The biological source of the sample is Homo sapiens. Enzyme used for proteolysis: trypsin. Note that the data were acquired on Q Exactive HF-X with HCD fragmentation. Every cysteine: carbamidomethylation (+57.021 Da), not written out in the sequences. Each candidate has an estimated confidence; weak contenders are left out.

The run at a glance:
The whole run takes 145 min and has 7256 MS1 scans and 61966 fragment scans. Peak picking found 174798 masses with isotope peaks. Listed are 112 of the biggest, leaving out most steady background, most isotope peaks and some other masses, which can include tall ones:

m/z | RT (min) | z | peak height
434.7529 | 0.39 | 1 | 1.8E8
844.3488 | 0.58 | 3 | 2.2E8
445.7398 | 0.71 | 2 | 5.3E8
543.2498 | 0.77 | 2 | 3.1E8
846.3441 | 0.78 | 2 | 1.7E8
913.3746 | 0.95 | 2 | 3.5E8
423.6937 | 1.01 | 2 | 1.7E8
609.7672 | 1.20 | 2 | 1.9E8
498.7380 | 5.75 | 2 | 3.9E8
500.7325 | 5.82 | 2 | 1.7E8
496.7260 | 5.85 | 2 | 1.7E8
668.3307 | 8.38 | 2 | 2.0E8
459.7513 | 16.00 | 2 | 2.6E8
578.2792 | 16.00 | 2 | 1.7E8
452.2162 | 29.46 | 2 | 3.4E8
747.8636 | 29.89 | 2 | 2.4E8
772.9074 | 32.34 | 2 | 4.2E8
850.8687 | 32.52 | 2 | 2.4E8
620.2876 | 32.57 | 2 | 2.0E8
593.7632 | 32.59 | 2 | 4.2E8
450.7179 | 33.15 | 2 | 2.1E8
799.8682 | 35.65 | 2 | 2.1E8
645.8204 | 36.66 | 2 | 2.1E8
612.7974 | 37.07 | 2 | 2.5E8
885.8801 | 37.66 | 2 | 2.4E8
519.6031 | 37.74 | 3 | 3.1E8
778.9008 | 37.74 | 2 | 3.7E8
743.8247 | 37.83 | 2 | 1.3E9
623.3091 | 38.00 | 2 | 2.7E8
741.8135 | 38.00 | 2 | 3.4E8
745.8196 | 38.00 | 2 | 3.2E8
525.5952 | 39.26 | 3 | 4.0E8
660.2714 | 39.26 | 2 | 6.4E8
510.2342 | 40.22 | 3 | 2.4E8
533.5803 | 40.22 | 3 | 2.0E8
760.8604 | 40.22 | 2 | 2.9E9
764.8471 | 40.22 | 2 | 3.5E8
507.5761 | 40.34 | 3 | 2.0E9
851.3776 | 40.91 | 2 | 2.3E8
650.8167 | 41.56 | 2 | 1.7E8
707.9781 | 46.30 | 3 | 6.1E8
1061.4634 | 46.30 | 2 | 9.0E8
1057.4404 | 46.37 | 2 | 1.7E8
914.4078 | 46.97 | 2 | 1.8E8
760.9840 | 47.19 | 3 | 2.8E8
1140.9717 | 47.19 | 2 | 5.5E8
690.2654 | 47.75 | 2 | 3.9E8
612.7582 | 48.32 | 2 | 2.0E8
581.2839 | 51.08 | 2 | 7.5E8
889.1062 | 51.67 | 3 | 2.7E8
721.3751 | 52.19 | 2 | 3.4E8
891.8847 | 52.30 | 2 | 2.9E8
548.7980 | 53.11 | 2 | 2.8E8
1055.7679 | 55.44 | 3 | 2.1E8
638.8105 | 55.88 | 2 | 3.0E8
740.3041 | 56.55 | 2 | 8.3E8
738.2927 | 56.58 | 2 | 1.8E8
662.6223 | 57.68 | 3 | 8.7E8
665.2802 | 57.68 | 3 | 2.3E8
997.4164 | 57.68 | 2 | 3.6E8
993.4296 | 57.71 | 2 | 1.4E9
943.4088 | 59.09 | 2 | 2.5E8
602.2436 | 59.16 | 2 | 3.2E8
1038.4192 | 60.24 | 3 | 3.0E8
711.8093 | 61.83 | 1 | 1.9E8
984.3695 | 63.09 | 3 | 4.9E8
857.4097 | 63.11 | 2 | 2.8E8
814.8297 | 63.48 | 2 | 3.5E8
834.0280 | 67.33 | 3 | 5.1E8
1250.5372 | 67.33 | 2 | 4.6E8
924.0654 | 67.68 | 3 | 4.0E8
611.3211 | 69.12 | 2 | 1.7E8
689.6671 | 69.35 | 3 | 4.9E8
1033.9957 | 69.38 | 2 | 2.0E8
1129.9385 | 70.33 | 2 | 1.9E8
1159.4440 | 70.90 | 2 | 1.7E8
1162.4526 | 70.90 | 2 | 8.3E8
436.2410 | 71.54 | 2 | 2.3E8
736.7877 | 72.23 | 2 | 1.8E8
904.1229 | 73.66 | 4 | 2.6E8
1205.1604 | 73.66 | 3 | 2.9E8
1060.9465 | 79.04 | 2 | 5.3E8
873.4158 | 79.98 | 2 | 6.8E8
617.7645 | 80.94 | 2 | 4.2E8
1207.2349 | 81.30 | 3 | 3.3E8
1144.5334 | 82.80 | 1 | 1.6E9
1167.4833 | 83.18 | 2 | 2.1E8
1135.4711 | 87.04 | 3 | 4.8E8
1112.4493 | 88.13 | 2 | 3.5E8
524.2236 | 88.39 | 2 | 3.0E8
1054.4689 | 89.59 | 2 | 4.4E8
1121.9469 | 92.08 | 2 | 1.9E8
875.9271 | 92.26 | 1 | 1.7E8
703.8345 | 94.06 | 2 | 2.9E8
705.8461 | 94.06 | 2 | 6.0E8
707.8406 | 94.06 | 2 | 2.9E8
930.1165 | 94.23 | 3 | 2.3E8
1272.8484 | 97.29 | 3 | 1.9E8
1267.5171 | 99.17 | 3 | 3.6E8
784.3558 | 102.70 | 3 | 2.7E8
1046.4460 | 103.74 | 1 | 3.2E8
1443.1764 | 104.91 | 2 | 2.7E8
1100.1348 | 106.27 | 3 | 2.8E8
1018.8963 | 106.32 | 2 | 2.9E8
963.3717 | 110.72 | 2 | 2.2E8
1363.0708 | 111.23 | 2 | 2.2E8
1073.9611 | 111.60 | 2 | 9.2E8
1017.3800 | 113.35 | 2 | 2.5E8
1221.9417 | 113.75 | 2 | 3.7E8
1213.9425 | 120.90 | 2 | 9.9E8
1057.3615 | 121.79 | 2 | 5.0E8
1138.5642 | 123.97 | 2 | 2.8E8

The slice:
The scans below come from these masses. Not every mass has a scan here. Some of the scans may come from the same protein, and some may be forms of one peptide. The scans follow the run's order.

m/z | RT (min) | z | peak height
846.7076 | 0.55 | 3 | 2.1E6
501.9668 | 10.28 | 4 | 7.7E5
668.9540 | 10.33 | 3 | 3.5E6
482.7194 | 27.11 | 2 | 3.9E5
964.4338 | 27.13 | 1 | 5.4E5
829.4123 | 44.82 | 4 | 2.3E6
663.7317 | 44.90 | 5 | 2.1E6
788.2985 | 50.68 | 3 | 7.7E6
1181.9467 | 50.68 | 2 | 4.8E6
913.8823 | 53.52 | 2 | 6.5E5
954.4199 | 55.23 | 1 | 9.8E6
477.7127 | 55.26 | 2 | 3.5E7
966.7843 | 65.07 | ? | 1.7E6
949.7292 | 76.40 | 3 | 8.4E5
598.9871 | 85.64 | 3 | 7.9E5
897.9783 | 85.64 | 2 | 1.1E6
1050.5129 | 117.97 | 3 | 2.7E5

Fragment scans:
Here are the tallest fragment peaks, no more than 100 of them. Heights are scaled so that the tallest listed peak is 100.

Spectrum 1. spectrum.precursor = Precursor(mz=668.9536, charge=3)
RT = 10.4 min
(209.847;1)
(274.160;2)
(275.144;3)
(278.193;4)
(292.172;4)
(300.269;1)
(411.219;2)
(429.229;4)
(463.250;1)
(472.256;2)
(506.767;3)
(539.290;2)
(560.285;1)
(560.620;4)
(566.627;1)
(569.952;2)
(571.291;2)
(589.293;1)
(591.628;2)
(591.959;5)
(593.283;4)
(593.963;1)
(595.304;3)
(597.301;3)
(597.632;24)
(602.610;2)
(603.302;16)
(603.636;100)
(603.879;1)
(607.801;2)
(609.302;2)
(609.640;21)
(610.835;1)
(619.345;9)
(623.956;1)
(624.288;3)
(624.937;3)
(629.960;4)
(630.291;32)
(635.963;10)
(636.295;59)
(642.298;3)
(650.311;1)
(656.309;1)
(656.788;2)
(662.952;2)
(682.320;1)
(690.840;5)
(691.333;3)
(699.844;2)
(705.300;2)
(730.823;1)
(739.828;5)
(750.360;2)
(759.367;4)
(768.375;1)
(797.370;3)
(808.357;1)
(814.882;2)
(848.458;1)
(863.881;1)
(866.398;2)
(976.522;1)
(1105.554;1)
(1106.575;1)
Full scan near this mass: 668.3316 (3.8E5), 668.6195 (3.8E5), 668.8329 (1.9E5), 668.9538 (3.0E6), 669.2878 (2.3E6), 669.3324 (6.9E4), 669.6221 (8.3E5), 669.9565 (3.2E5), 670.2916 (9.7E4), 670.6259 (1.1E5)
Identified fragments:
539.29 y4
797.37 y6
656.79 y9²⁺
292.17 b2
429.23 b3
866.40 y7-H3PO4
607.80 y9-H3PO4²⁺
739.83 y11-H3PO4²⁺
808.36 y12-H3PO4²⁺
274.16 b2-H2O
275.14 b2-NH3
411.22 b3-H2O
595.30 b5-H3PO4
472.26 b7-H3PO4²⁺
636.30 precursor-H3PO4³⁺
662.95 precursor-H2O³⁺
Putative IDs:
  ER[Label:13C(6)]HPS[Phospho]WR[Label:13C(6)]S[Phospho]EETQER[Label:13C(6)]	good
Protein: Eukaryotic translation initiation factor 4B (EIF4B, P23588)

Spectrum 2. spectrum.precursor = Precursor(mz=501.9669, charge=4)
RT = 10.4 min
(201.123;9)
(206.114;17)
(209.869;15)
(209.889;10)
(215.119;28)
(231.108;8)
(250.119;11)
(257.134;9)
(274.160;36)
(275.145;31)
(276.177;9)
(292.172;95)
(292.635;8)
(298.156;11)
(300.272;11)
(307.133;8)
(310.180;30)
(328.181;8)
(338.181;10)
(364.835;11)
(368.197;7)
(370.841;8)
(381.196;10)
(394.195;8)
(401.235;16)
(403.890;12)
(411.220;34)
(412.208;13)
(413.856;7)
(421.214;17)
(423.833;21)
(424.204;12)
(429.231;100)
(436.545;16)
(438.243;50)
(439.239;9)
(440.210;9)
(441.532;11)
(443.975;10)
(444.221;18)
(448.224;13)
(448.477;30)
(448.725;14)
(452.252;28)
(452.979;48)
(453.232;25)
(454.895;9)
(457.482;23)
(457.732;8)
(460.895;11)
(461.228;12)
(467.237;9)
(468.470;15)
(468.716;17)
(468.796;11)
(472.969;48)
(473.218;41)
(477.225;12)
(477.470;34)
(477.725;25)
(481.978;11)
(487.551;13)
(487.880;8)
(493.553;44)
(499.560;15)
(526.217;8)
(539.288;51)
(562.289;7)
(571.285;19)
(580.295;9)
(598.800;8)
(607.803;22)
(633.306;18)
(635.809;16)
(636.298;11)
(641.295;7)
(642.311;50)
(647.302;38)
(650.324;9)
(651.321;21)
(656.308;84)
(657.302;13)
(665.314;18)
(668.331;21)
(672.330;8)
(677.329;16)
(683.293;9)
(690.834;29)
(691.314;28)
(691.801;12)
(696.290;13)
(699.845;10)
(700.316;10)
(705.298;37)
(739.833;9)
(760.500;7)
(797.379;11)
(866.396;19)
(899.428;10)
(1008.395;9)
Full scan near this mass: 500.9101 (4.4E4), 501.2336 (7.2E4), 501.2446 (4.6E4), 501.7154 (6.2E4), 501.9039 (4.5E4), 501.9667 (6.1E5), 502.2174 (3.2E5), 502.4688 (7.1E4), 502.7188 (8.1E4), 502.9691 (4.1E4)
The same neutral mass as scan 1, in a different charge state and at about the same time. Recurring here: that scan's b2, b3, y4 and y6.
Identified fragments:
310.18 y2
438.24 y3
539.29 y4
668.33 y5
797.38 y6
526.22 y11³⁺
292.17 b2
429.23 b3
215.12 b3²⁺
421.21 y3-NH3
650.32 y5-H2O
866.40 y7-H3PO4
607.80 y9-H3PO4²⁺
739.83 y11-H3PO4²⁺
274.16 b2-H2O
275.15 b2-NH3
411.22 b3-H2O
412.21 b3-NH3
206.11 b3-H2O²⁺
298.16 b5-H3PO4²⁺
401.24 a3
477.47 precursor-H3PO4⁴⁺
477.73 precursor-H3PO4⁴⁺+i
Putative IDs:
  ER[Label:13C(6)]HPS[Phospho]WR[Label:13C(6)]S[Phospho]EETQER[Label:13C(6)]	firm
Protein: Eukaryotic translation initiation factor 4B (EIF4B, P23588)

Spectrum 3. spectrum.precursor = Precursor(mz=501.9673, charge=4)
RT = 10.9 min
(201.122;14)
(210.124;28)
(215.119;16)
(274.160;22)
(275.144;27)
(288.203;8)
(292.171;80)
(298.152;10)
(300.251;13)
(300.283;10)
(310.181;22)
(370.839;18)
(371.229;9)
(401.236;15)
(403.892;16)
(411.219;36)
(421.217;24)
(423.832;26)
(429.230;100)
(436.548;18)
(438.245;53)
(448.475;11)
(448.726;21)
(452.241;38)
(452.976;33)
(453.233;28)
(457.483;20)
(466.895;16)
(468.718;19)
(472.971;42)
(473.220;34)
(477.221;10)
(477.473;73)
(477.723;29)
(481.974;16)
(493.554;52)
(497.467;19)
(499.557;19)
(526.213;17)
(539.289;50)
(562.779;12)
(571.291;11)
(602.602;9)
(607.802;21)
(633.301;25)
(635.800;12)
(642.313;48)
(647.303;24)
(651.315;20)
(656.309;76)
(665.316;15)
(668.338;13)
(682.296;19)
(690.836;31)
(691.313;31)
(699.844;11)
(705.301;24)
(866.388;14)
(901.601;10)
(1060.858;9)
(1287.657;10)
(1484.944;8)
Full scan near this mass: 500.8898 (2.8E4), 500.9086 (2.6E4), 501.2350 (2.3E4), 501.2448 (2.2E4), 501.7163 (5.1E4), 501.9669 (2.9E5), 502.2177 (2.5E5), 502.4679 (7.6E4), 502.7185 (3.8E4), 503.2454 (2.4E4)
The same neutral mass as scan 1, at another charge. The peaks in common include that scan's b2, b3 and y4.
Identified fragments:
310.18 y2
438.25 y3
539.29 y4
668.34 y5
526.21 y11³⁺
292.17 b2
429.23 b3
215.12 b3²⁺
421.22 y3-NH3
651.32 y5-NH3
866.39 y7-H3PO4
607.80 y9-H3PO4²⁺
274.16 b2-H2O
275.14 b2-NH3
411.22 b3-H2O
298.15 b5-H3PO4²⁺
401.24 a3
477.47 precursor-H3PO4⁴⁺
497.47 precursor-H2O⁴⁺
477.72 precursor-H3PO4⁴⁺+i
Putative IDs:
  ER[Label:13C(6)]HPS[Phospho]WR[Label:13C(6)]S[Phospho]EETQER[Label:13C(6)]	firm
Protein: Eukaryotic translation initiation factor 4B (EIF4B, P23588)

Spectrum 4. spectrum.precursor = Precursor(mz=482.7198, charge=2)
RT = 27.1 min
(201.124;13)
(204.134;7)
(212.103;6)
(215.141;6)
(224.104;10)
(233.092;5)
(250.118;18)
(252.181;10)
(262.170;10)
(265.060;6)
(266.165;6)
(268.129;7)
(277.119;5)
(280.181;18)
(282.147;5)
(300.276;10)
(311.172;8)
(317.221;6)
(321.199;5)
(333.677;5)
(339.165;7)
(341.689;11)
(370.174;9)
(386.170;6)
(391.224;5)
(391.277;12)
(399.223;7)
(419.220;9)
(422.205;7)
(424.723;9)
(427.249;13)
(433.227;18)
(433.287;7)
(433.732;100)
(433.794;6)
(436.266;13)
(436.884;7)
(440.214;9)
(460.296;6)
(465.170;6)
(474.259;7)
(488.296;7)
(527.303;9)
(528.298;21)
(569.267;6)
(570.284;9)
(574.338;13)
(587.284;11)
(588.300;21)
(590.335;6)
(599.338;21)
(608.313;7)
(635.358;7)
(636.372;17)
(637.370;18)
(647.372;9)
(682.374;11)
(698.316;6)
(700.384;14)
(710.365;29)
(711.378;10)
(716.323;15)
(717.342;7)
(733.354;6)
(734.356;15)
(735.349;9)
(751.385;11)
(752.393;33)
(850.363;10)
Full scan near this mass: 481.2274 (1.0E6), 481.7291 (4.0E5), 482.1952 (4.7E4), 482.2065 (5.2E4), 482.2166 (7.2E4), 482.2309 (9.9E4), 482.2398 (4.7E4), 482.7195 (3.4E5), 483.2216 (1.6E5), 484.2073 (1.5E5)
Identified fragments:
280.18 y2
427.25 y3
528.30 y4
599.34 y5
700.38 y6
399.22 y7²⁺
265.06 b2
262.17 y2-H2O
682.37 y6-H2O
341.69 y6-H2O²⁺
268.13 b3-H3PO4
339.17 b4-H3PO4
440.21 b5-H3PO4
587.28 b6-H3PO4
716.32 b7-H3PO4
433.73 precursor-H3PO4²⁺
Putative IDs:
  S[Phospho]PTATFEK[Label:2H(4)]	firm
Protein: Vasculin-like protein 1 (GPBP1L1, Q9HC44)

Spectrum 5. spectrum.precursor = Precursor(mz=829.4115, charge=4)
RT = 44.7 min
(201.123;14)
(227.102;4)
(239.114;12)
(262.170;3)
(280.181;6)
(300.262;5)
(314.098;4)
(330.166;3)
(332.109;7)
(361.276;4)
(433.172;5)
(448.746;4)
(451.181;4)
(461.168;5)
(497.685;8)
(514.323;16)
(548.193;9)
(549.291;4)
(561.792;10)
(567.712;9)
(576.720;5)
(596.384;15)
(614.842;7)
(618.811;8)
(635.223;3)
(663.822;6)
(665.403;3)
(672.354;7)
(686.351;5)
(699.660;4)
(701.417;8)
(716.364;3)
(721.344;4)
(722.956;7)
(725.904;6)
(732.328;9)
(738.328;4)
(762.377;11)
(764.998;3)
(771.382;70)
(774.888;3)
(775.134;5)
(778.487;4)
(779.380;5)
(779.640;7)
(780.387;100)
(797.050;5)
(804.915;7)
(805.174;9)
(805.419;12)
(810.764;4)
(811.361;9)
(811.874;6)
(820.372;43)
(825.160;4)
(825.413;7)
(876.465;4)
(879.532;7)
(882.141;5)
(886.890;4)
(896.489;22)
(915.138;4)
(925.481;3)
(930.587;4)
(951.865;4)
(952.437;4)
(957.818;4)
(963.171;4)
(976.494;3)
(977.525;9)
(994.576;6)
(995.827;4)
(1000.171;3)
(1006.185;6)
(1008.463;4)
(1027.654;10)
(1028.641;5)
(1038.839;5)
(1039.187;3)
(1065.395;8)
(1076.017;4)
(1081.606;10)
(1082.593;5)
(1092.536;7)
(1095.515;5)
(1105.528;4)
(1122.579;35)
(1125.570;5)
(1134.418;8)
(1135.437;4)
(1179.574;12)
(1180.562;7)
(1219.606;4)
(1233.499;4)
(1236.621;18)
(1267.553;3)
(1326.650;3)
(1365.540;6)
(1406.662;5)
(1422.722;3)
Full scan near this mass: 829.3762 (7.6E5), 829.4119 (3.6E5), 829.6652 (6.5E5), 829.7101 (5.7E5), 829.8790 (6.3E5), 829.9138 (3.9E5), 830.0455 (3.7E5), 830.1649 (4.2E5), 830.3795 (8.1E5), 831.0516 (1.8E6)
Identified fragments:
361.28 y3
701.42 y6
930.59 y8
1027.65 y9
514.32 y9²⁺
722.96 y13²⁺
805.42 y20³⁺
957.82 y24³⁺
995.83 y25³⁺
1038.84 y26³⁺
201.12 b2
330.17 b3
1406.66 b12
886.89 b15-H3PO4²⁺
1095.52 b19-H3PO4²⁺
804.92 precursor-H3PO4⁴⁺
825.16 precursor-NH3⁴⁺
825.41 precursor-NH3⁴⁺+i
Putative IDs:
  SLENETLNK[Label:2H(4)]EEDCHS[Phospho]PTSK[Label:2H(4)]PPK[Label:2H(4)]PDQPLK[Label:2H(4)]	tentative
Protein: Eukaryotic translation initiation factor 4B (EIF4B, P23588), if the peptide is right

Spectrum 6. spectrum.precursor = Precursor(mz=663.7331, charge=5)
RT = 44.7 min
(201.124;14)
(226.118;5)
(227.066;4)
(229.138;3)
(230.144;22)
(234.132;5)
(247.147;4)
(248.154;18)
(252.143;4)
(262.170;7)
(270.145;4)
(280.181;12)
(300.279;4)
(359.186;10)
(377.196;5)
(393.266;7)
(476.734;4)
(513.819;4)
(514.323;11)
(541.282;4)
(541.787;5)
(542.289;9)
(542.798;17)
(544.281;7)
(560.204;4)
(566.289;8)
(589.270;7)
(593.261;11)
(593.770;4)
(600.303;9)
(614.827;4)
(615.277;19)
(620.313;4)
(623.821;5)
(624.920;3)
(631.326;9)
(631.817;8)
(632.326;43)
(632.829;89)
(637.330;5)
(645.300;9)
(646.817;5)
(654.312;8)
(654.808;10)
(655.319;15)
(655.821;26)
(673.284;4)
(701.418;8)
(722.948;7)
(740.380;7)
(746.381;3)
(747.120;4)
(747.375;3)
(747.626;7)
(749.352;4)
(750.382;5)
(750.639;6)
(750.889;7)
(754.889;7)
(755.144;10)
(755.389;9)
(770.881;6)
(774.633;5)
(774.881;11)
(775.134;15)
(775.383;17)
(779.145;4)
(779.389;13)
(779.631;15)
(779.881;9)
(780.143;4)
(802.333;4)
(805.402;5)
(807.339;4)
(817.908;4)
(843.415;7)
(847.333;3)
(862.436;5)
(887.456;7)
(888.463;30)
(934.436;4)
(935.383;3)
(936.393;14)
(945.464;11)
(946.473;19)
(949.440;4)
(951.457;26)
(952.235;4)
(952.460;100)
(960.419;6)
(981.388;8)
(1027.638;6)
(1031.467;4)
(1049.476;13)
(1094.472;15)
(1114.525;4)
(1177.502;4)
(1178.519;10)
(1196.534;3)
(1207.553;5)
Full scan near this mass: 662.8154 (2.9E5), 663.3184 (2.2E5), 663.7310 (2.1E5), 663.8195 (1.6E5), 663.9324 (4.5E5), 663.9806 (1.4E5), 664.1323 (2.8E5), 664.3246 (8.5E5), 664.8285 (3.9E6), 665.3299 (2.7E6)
Identified fragments: no assignments
Putative IDs: no confident match

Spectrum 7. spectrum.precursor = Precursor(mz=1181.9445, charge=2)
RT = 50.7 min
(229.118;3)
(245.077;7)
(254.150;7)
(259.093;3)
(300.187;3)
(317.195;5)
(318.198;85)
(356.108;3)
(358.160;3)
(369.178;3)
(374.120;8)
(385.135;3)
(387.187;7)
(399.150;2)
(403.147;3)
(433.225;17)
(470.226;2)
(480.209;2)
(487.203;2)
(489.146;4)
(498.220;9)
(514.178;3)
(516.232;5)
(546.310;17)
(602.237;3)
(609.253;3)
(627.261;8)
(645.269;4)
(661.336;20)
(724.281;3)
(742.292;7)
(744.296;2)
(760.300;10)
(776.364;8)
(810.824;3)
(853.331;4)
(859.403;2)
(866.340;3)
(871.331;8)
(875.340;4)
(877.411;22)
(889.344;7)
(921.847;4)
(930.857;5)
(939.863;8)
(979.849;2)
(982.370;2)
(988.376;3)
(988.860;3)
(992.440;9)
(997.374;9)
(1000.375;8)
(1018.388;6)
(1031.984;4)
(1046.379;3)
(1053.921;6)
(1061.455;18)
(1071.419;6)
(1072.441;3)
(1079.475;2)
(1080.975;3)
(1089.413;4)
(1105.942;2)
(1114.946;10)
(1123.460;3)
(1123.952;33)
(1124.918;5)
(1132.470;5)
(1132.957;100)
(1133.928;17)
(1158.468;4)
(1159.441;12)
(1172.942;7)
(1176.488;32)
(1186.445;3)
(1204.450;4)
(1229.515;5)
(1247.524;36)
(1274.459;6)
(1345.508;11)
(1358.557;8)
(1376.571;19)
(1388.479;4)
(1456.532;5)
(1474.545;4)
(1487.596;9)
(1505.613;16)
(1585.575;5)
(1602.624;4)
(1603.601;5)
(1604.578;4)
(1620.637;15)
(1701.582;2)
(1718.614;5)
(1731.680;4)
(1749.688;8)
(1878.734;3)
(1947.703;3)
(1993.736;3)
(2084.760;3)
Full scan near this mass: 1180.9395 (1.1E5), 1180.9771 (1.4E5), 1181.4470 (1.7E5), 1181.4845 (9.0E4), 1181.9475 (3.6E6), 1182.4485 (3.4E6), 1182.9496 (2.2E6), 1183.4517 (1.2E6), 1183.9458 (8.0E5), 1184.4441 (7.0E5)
Identified fragments:
318.20 y2
433.23 y3
546.31 y4
661.34 y5
776.36 y6
877.41 y7
992.44 y8
1159.44 y9
1274.46 y10
1345.51 y11
1474.55 y12
1603.60 y13
1718.61 y14
988.86 y16²⁺
1046.38 y17²⁺
387.19 b4
516.23 b5
645.27 b6
760.30 b7
889.34 b8
1018.39 b9
1089.41 b10
1204.45 b11
300.19 y2-H2O
859.40 y7-H2O
1061.46 y9-H3PO4
1176.49 y10-H3PO4
1247.52 y11-H3PO4
1376.57 y12-H3PO4
1456.53 y12-H2O
1505.61 y13-H3PO4
1585.58 y13-H2O
1620.64 y14-H3PO4
1701.58 y14-NH3
810.82 y14-H3PO4²⁺
1749.69 y15-H3PO4
875.34 y15-H3PO4²⁺
1878.73 y16-H3PO4
939.86 y16-H3PO4²⁺
979.85 y16-H2O²⁺
1993.74 y17-H3PO4
997.37 y17-H3PO4²⁺
1053.92 y18-H3PO4²⁺
254.15 b3-H2O
369.18 b4-H2O
498.22 b5-H2O
627.26 b6-H2O
742.29 b7-H2O
871.33 b8-H2O
1000.38 b9-H2O
1071.42 b10-H2O
1186.45 b11-H2O
1604.58 b15-H3PO4
1947.70 b18-H3PO4
2084.76 b19-H3PO4
1132.96 precursor-H3PO4²⁺
1172.94 precursor-H2O²⁺
229.12 internal LD
245.08 internal DE
259.09 internal EE
356.11 internal DEE-H2O
358.16 internal LDE
374.12 internal DEE
487.20 internal LDEE
489.15 internal DEED
Putative IDs:
  GTLDEEDEEADS[Phospho]DTDDIDHR[Label:13C(6)]	firm
Protein: GPN-loop GTPase 1 (GPN1, Q9HCN4)

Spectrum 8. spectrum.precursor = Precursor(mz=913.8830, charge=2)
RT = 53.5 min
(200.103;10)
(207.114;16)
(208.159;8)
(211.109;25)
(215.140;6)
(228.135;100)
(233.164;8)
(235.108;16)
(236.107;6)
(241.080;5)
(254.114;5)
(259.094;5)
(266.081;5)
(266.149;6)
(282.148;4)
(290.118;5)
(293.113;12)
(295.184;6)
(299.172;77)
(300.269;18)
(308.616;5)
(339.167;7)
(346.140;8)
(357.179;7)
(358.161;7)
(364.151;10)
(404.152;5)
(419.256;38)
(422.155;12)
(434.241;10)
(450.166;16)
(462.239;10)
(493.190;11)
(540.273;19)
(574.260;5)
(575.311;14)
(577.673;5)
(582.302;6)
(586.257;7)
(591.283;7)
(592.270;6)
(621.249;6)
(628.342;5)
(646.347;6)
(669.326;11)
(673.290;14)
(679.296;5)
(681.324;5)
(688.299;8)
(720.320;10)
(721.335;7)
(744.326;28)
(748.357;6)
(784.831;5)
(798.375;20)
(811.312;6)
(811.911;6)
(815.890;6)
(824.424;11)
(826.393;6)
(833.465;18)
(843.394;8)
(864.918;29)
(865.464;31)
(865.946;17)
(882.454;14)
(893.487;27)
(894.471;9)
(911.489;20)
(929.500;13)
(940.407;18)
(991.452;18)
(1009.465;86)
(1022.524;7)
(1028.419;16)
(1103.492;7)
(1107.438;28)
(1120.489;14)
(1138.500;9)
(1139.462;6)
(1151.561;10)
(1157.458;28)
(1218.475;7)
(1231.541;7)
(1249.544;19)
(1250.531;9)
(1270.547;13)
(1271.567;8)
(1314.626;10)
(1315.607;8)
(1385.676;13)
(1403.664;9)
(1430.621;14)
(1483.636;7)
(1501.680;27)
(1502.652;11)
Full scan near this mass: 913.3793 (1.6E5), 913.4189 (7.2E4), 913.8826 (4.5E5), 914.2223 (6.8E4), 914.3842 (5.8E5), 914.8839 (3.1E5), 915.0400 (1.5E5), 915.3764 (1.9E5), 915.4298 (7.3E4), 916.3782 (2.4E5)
Identified fragments:
208.16 y2
419.26 y4
586.26 y5
673.29 y6
744.33 y7
843.39 y8
1107.44 y10
228.14 b2
299.17 b3
462.24 b4
591.28 b5
720.32 b6
575.31 y6-H3PO4
646.35 y7-H3PO4
1009.47 y10-H3PO4
1138.50 y11-H3PO4
1218.48 y11-H2O
1430.62 y13-H3PO4
211.11 b2-NH3
282.15 b3-NH3
574.26 b5-NH3
434.24 a4
200.10 internal QA
207.11 internal AY-CO
235.11 internal AY
241.08 internal EE-H2O
259.09 internal EE
293.11 internal YE
346.14 internal AYE-H2O
364.15 internal AYE
422.16 internal YEE
493.19 internal AYEE
Putative IDs:
  VQAYEEPS[Phospho]VASS[Phospho]PNGK[Label:2H(4)]	firm
Protein: Ribonucleases P/MRP protein subunit POP1 (POP1, Q99575)

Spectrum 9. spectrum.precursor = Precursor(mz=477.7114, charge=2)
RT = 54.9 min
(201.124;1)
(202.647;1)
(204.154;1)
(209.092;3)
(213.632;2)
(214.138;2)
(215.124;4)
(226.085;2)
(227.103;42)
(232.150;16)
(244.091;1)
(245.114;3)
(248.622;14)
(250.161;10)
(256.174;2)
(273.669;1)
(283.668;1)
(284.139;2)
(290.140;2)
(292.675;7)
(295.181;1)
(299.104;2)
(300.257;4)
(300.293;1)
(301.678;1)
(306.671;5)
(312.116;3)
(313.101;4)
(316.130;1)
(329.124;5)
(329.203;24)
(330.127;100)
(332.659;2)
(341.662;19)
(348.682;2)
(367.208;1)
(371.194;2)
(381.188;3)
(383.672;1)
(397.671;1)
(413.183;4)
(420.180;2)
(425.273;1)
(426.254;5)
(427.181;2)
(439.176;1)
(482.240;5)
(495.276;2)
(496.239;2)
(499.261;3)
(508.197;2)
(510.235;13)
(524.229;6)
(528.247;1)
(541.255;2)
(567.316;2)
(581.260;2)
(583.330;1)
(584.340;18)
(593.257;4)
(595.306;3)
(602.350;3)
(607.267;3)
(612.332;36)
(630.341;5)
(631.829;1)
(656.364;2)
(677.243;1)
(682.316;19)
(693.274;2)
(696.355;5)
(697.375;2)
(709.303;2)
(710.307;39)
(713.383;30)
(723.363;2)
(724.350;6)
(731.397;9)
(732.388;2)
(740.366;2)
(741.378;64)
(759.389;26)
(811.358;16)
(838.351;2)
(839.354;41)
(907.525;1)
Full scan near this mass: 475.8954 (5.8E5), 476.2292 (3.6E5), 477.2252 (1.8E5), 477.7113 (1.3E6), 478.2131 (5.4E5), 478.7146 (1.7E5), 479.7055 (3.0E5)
Identified fragments:
245.11 y2
528.25 y4
330.13 b2
427.18 b3
524.23 b4
710.31 b5
839.35 b6
420.18 b6²⁺
227.10 y2-H2O
413.18 y3-H2O
510.24 y4-H2O
232.15 b2-H3PO4
312.12 b2-H2O
313.10 b2-NH3
329.20 b3-H3PO4
426.25 b4-H3PO4
213.63 b4-H3PO4²⁺
612.33 b5-H3PO4
693.27 b5-NH3
306.67 b5-H3PO4²⁺
741.38 b6-H3PO4
371.19 b6-H3PO4²⁺
496.24 a4
682.32 a5
811.36 a6
284.14 internal PW
316.13 internal WE
Putative IDs:
  R[Label:13C(6)]S[Phospho]PPWEP	firm
Protein: Set1/Ash2 histone methyltransferase complex subunit ASH2 (ASH2L, Q9UBL3)

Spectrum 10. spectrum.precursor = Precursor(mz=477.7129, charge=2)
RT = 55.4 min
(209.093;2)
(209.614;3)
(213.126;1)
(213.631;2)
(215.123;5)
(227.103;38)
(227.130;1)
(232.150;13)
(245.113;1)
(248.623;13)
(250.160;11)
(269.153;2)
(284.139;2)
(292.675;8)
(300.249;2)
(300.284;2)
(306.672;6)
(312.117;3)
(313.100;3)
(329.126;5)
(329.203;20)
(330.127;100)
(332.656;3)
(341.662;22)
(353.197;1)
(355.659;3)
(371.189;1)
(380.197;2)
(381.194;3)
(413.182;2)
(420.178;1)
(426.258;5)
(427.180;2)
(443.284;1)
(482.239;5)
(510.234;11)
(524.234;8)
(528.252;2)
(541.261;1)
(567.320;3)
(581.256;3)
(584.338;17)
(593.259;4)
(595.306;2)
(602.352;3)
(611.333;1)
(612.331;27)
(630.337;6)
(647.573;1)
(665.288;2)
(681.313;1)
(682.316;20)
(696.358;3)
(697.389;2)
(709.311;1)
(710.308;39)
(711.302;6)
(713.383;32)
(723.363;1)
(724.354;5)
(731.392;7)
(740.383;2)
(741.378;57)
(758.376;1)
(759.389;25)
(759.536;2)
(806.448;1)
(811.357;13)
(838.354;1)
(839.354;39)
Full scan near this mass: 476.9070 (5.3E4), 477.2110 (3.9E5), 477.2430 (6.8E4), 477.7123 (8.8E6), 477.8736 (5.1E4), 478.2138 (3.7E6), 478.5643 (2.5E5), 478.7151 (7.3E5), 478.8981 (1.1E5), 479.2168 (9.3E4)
The same precursor as scan 9 and at about the same time. The peaks in common include that scan's b2, b3, b4, b5, b6, b6²⁺, y2 and y4.
Identified fragments:
245.11 y2
528.25 y4
330.13 b2
427.18 b3
524.23 b4
710.31 b5
355.66 b5²⁺
839.35 b6
420.18 b6²⁺
227.10 y2-H2O
413.18 y3-H2O
510.23 y4-H2O
232.15 b2-H3PO4
312.12 b2-H2O
313.10 b2-NH3
329.20 b3-H3PO4
426.26 b4-H3PO4
213.63 b4-H3PO4²⁺
612.33 b5-H3PO4
306.67 b5-H3PO4²⁺
741.38 b6-H3PO4
371.19 b6-H3PO4²⁺
682.32 a5
811.36 a6
284.14 internal PW
381.19 internal PPW
Putative IDs:
  R[Label:13C(6)]S[Phospho]PPWEP	firm
Protein: Set1/Ash2 histone methyltransferase complex subunit ASH2 (ASH2L, Q9UBL3)

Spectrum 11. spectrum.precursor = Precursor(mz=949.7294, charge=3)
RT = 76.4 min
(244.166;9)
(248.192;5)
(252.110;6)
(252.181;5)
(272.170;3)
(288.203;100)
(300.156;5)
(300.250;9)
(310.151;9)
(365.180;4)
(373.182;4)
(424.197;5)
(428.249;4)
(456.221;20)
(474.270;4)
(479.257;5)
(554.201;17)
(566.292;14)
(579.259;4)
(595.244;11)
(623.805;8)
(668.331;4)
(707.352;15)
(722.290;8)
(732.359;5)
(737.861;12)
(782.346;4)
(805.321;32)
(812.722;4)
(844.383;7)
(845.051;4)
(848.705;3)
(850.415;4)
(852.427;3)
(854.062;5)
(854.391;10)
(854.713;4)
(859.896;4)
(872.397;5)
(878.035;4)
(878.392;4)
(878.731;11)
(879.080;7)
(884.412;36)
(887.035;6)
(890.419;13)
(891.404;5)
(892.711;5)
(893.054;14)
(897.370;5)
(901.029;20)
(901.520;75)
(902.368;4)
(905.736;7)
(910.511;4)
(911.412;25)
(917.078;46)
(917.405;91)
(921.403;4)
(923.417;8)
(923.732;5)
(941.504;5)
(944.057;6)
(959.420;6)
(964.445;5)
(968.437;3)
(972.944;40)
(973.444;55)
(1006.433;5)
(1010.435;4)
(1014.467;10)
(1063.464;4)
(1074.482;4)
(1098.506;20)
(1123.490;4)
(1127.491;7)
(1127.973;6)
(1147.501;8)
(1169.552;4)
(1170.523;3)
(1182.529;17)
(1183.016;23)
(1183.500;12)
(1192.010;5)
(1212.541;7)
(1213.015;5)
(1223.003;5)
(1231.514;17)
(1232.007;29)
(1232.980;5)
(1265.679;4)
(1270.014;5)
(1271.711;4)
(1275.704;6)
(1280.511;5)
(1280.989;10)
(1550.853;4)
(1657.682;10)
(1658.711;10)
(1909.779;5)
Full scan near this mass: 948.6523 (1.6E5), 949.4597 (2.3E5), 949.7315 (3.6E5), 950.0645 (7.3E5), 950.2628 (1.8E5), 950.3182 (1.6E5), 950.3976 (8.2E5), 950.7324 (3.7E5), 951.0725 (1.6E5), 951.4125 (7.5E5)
Identified fragments:
288.20 y2
474.27 y4
732.36 y6
566.29 y10²⁺
623.81 y11²⁺
737.86 y13²⁺
859.90 y15²⁺
972.94 y17²⁺
1063.46 y18²⁺
1147.50 y20²⁺
373.18 b3
554.20 b4
722.29 b6
1223.00 b21²⁺
1280.51 b22²⁺
964.45 y17-NH3²⁺
1014.47 y18-H3PO4²⁺
1098.51 y20-H3PO4²⁺
456.22 b4-H3PO4
805.32 b7-H3PO4
902.37 b8-H3PO4
1231.51 b22-H3PO4²⁺
917.08 precursor-H3PO4³⁺
944.06 precursor-NH3³⁺
300.16 internal ADL
917.41 precursor-H3PO4³⁺+i
973.44 y17²⁺+i
1232.01 b22-H3PO4²⁺+i
Putative IDs:
  TDRT[Phospho]PAT[Phospho]PEEDLDDATAREEADLR	firm
Protein: Janus kinase and microtubule-interacting protein 1 (JAKMIP1, Q96N16)

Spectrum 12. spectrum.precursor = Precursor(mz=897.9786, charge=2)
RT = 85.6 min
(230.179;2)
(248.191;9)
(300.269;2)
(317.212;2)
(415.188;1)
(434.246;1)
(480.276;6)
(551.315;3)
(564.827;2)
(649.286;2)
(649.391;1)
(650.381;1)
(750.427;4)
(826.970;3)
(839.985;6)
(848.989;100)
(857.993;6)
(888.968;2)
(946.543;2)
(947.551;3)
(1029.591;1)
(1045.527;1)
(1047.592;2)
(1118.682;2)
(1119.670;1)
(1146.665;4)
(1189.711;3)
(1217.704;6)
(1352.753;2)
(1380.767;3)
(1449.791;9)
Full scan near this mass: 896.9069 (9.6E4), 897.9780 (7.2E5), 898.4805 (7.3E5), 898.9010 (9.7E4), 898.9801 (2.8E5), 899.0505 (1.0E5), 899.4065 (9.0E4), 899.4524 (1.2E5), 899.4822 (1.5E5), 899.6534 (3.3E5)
Identified fragments:
248.19 y2
415.19 y3
649.29 y5
1045.53 y9
750.43 b6
946.54 b8
1047.59 b9
1146.67 b10
1217.70 b11
1380.77 b12
230.18 y2-H2O
317.21 y3-H3PO4
480.28 y4-H3PO4
551.32 y5-H3PO4
650.38 y6-H3PO4
947.55 y9-H3PO4
1029.59 b9-H2O
564.83 b10-H2O²⁺
1449.79 b13-H3PO4
1189.71 a11
848.99 precursor-H3PO4²⁺
888.97 precursor-H2O²⁺
Putative IDs:
  R[Label:13C(6)]EIMLTPVTVAYS[Phospho]PK[Label:2H(4)]	firm
Protein: M-phase phosphoprotein 9 (MPHOSPH9, Q99550)

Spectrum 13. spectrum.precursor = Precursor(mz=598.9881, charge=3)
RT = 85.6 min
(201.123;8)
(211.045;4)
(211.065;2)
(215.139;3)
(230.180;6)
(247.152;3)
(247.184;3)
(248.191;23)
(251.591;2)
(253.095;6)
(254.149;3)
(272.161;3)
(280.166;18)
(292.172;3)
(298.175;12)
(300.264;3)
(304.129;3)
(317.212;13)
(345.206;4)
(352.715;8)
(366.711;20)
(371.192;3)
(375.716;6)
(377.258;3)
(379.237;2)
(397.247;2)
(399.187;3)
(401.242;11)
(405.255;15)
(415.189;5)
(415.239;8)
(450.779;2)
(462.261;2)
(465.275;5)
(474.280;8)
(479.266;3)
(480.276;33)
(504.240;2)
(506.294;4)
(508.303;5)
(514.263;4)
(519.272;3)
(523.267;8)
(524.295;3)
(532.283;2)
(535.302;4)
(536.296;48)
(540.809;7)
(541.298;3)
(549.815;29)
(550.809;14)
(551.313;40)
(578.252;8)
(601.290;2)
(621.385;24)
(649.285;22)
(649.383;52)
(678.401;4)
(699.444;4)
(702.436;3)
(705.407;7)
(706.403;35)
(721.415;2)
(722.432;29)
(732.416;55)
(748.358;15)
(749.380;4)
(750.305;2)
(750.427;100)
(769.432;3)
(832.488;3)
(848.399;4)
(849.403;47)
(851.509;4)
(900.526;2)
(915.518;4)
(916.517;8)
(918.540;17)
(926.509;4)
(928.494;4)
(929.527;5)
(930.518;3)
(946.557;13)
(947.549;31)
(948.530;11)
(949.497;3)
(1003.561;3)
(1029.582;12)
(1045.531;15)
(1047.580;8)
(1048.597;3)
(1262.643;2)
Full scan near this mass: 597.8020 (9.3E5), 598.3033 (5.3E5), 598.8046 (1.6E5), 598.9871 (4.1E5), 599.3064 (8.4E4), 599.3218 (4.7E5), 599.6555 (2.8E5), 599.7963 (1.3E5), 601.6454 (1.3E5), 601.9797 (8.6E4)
The same neutral mass as scan 12, in a different charge state and at about the same time. Recurring here: scan 12's b6, b8, b9, y2, y3, y5 and y9.
Identified fragments:
248.19 y2
415.19 y3
578.25 y4
649.29 y5
748.36 y6
849.40 y7
1045.53 y9
523.27 y9²⁺
292.17 b2
405.26 b3
536.30 b4
649.38 b5
750.43 b6
375.72 b6²⁺
946.56 b8
1047.58 b9
524.30 b9²⁺
230.18 y2-H2O
317.21 y3-H3PO4
480.28 y4-H3PO4
551.31 y5-H3PO4
947.55 y9-H3PO4
474.28 y9-H3PO4²⁺
514.26 y9-H2O²⁺
1048.60 y10-H3PO4
519.27 b4-NH3
732.42 b6-H2O
366.71 b6-H2O²⁺
415.24 b7-H2O²⁺
929.53 b8-NH3
1029.58 b9-H2O
377.26 a3
508.30 a4
621.39 a5
722.43 a6
201.12 internal VT
215.14 internal LT
254.15 internal TVA-H2O
272.16 internal TVA
280.17 internal TPV-H2O
298.18 internal TPV
397.25 internal PVTV
Putative IDs:
  R[Label:13C(6)]EIMLTPVTVAYS[Phospho]PK[Label:2H(4)]	firm
Protein: M-phase phosphoprotein 9 (MPHOSPH9, Q99550)

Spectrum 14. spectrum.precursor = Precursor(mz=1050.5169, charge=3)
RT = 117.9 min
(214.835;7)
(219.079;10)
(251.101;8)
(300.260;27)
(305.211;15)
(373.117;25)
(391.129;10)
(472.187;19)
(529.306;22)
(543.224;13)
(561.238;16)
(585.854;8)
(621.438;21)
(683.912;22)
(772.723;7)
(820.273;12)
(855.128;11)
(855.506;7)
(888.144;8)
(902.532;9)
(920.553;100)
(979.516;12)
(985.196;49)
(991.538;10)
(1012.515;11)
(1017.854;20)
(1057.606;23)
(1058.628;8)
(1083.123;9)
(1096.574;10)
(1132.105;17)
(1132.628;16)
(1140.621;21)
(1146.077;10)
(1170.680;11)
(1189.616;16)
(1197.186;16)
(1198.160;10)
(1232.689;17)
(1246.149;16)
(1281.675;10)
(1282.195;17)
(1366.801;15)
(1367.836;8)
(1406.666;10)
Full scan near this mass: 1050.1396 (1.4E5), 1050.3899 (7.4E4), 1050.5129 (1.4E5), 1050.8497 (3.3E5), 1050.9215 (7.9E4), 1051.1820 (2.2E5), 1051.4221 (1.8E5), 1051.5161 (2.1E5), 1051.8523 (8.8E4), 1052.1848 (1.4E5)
Identified fragments:
621.44 y5
920.55 y8
1057.61 y9
529.31 y9²⁺
1170.68 y10
585.85 y10²⁺
1366.80 y12
683.91 y12²⁺
391.13 b4
561.24 b6
902.53 y8-H2O
1096.57 y20-H3PO4²⁺
1132.11 y21-H3PO4²⁺
1189.62 y22-H3PO4²⁺
1246.15 y23-H3PO4²⁺
1281.68 y24-H3PO4²⁺
373.12 b4-H2O
472.19 b5-H2O
543.22 b6-H2O
219.08 a2
1017.85 precursor-H3PO4³⁺
305.21 internal TAK[Label:2H(4)]
Putative IDs:
  DMGSVALDAGTAK[Label:2H(4)]DS[Phospho]LS[Phospho]PVLHPSDLILTR[Label:13C(6)]	tentative
  DMGSVALDAGT[Phospho]AK[Label:2H(4)]DSLS[Phospho]PVLHPSDLILTR[Label:13C(6)]	speculative
  DMGSVALDAGT[Phospho]AK[Label:2H(4)]DS[Phospho]LSPVLHPSDLILTR[Label:13C(6)]	speculative
The peaks do not settle the modification site.
Protein: GPN-loop GTPase 1 (GPN1, Q9HCN4)

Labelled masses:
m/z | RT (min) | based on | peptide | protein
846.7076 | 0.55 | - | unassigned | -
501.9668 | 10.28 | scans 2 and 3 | ER[Label:13C(6)]HPS[Phospho]WR[Label:13C(6)]S[Phospho]EETQER[Label:13C(6)] | EIF4B
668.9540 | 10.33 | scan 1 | ER[Label:13C(6)]HPS[Phospho]WR[Label:13C(6)]S[Phospho]EETQER[Label:13C(6)] | EIF4B
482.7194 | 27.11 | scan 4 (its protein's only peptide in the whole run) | S[Phospho]PTATFEK[Label:2H(4)] | GPBP1L1 (rests on one peptide)
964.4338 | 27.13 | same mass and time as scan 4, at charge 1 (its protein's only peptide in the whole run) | S[Phospho]PTATFEK[Label:2H(4)] | GPBP1L1 (rests on one peptide)
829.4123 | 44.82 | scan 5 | SLENETLNK[Label:2H(4)]EEDCHS[Phospho]PTSK[Label:2H(4)]PPK[Label:2H(4)]PDQPLK[Label:2H(4)] (uncertain) | EIF4B, if the peptide is right
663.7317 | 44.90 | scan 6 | unassigned | -
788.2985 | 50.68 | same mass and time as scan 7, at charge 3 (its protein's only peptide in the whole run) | GTLDEEDEEADS[Phospho]DTDDIDHR[Label:13C(6)] | GPN1 (rests on one peptide)
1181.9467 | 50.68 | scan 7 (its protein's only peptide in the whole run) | GTLDEEDEEADS[Phospho]DTDDIDHR[Label:13C(6)] | GPN1 (rests on one peptide)
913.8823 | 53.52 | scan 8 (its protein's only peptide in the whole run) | VQAYEEPS[Phospho]VASS[Phospho]PNGK[Label:2H(4)] | POP1 (rests on one peptide)
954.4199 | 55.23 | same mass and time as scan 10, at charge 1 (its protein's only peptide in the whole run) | R[Label:13C(6)]S[Phospho]PPWEP | ASH2L (rests on one peptide)
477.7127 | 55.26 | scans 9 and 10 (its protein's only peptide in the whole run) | R[Label:13C(6)]S[Phospho]PPWEP | ASH2L (rests on one peptide)
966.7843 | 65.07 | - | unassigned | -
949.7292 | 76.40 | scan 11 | TDRT[Phospho]PAT[Phospho]PEEDLDDATAREEADLR | JAKMIP1
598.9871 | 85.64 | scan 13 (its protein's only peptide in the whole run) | R[Label:13C(6)]EIMLTPVTVAYS[Phospho]PK[Label:2H(4)] | MPHOSPH9 (rests on one peptide)
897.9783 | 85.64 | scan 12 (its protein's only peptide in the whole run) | R[Label:13C(6)]EIMLTPVTVAYS[Phospho]PK[Label:2H(4)] | MPHOSPH9 (rests on one peptide)
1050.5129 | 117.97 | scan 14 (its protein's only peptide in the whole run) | DMGSVALDAGTAK[Label:2H(4)]DS[Phospho]LS[Phospho]PVLHPSDLILTR[Label:13C(6)] (site uncertain) | GPN1 (rests on one peptide)

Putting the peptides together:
- Scans 7 and 14: 2 peptides of GPN-loop GTPase 1 (GPN1, Q9HCN4). These scans cover residues 298-346 of its 374 residues.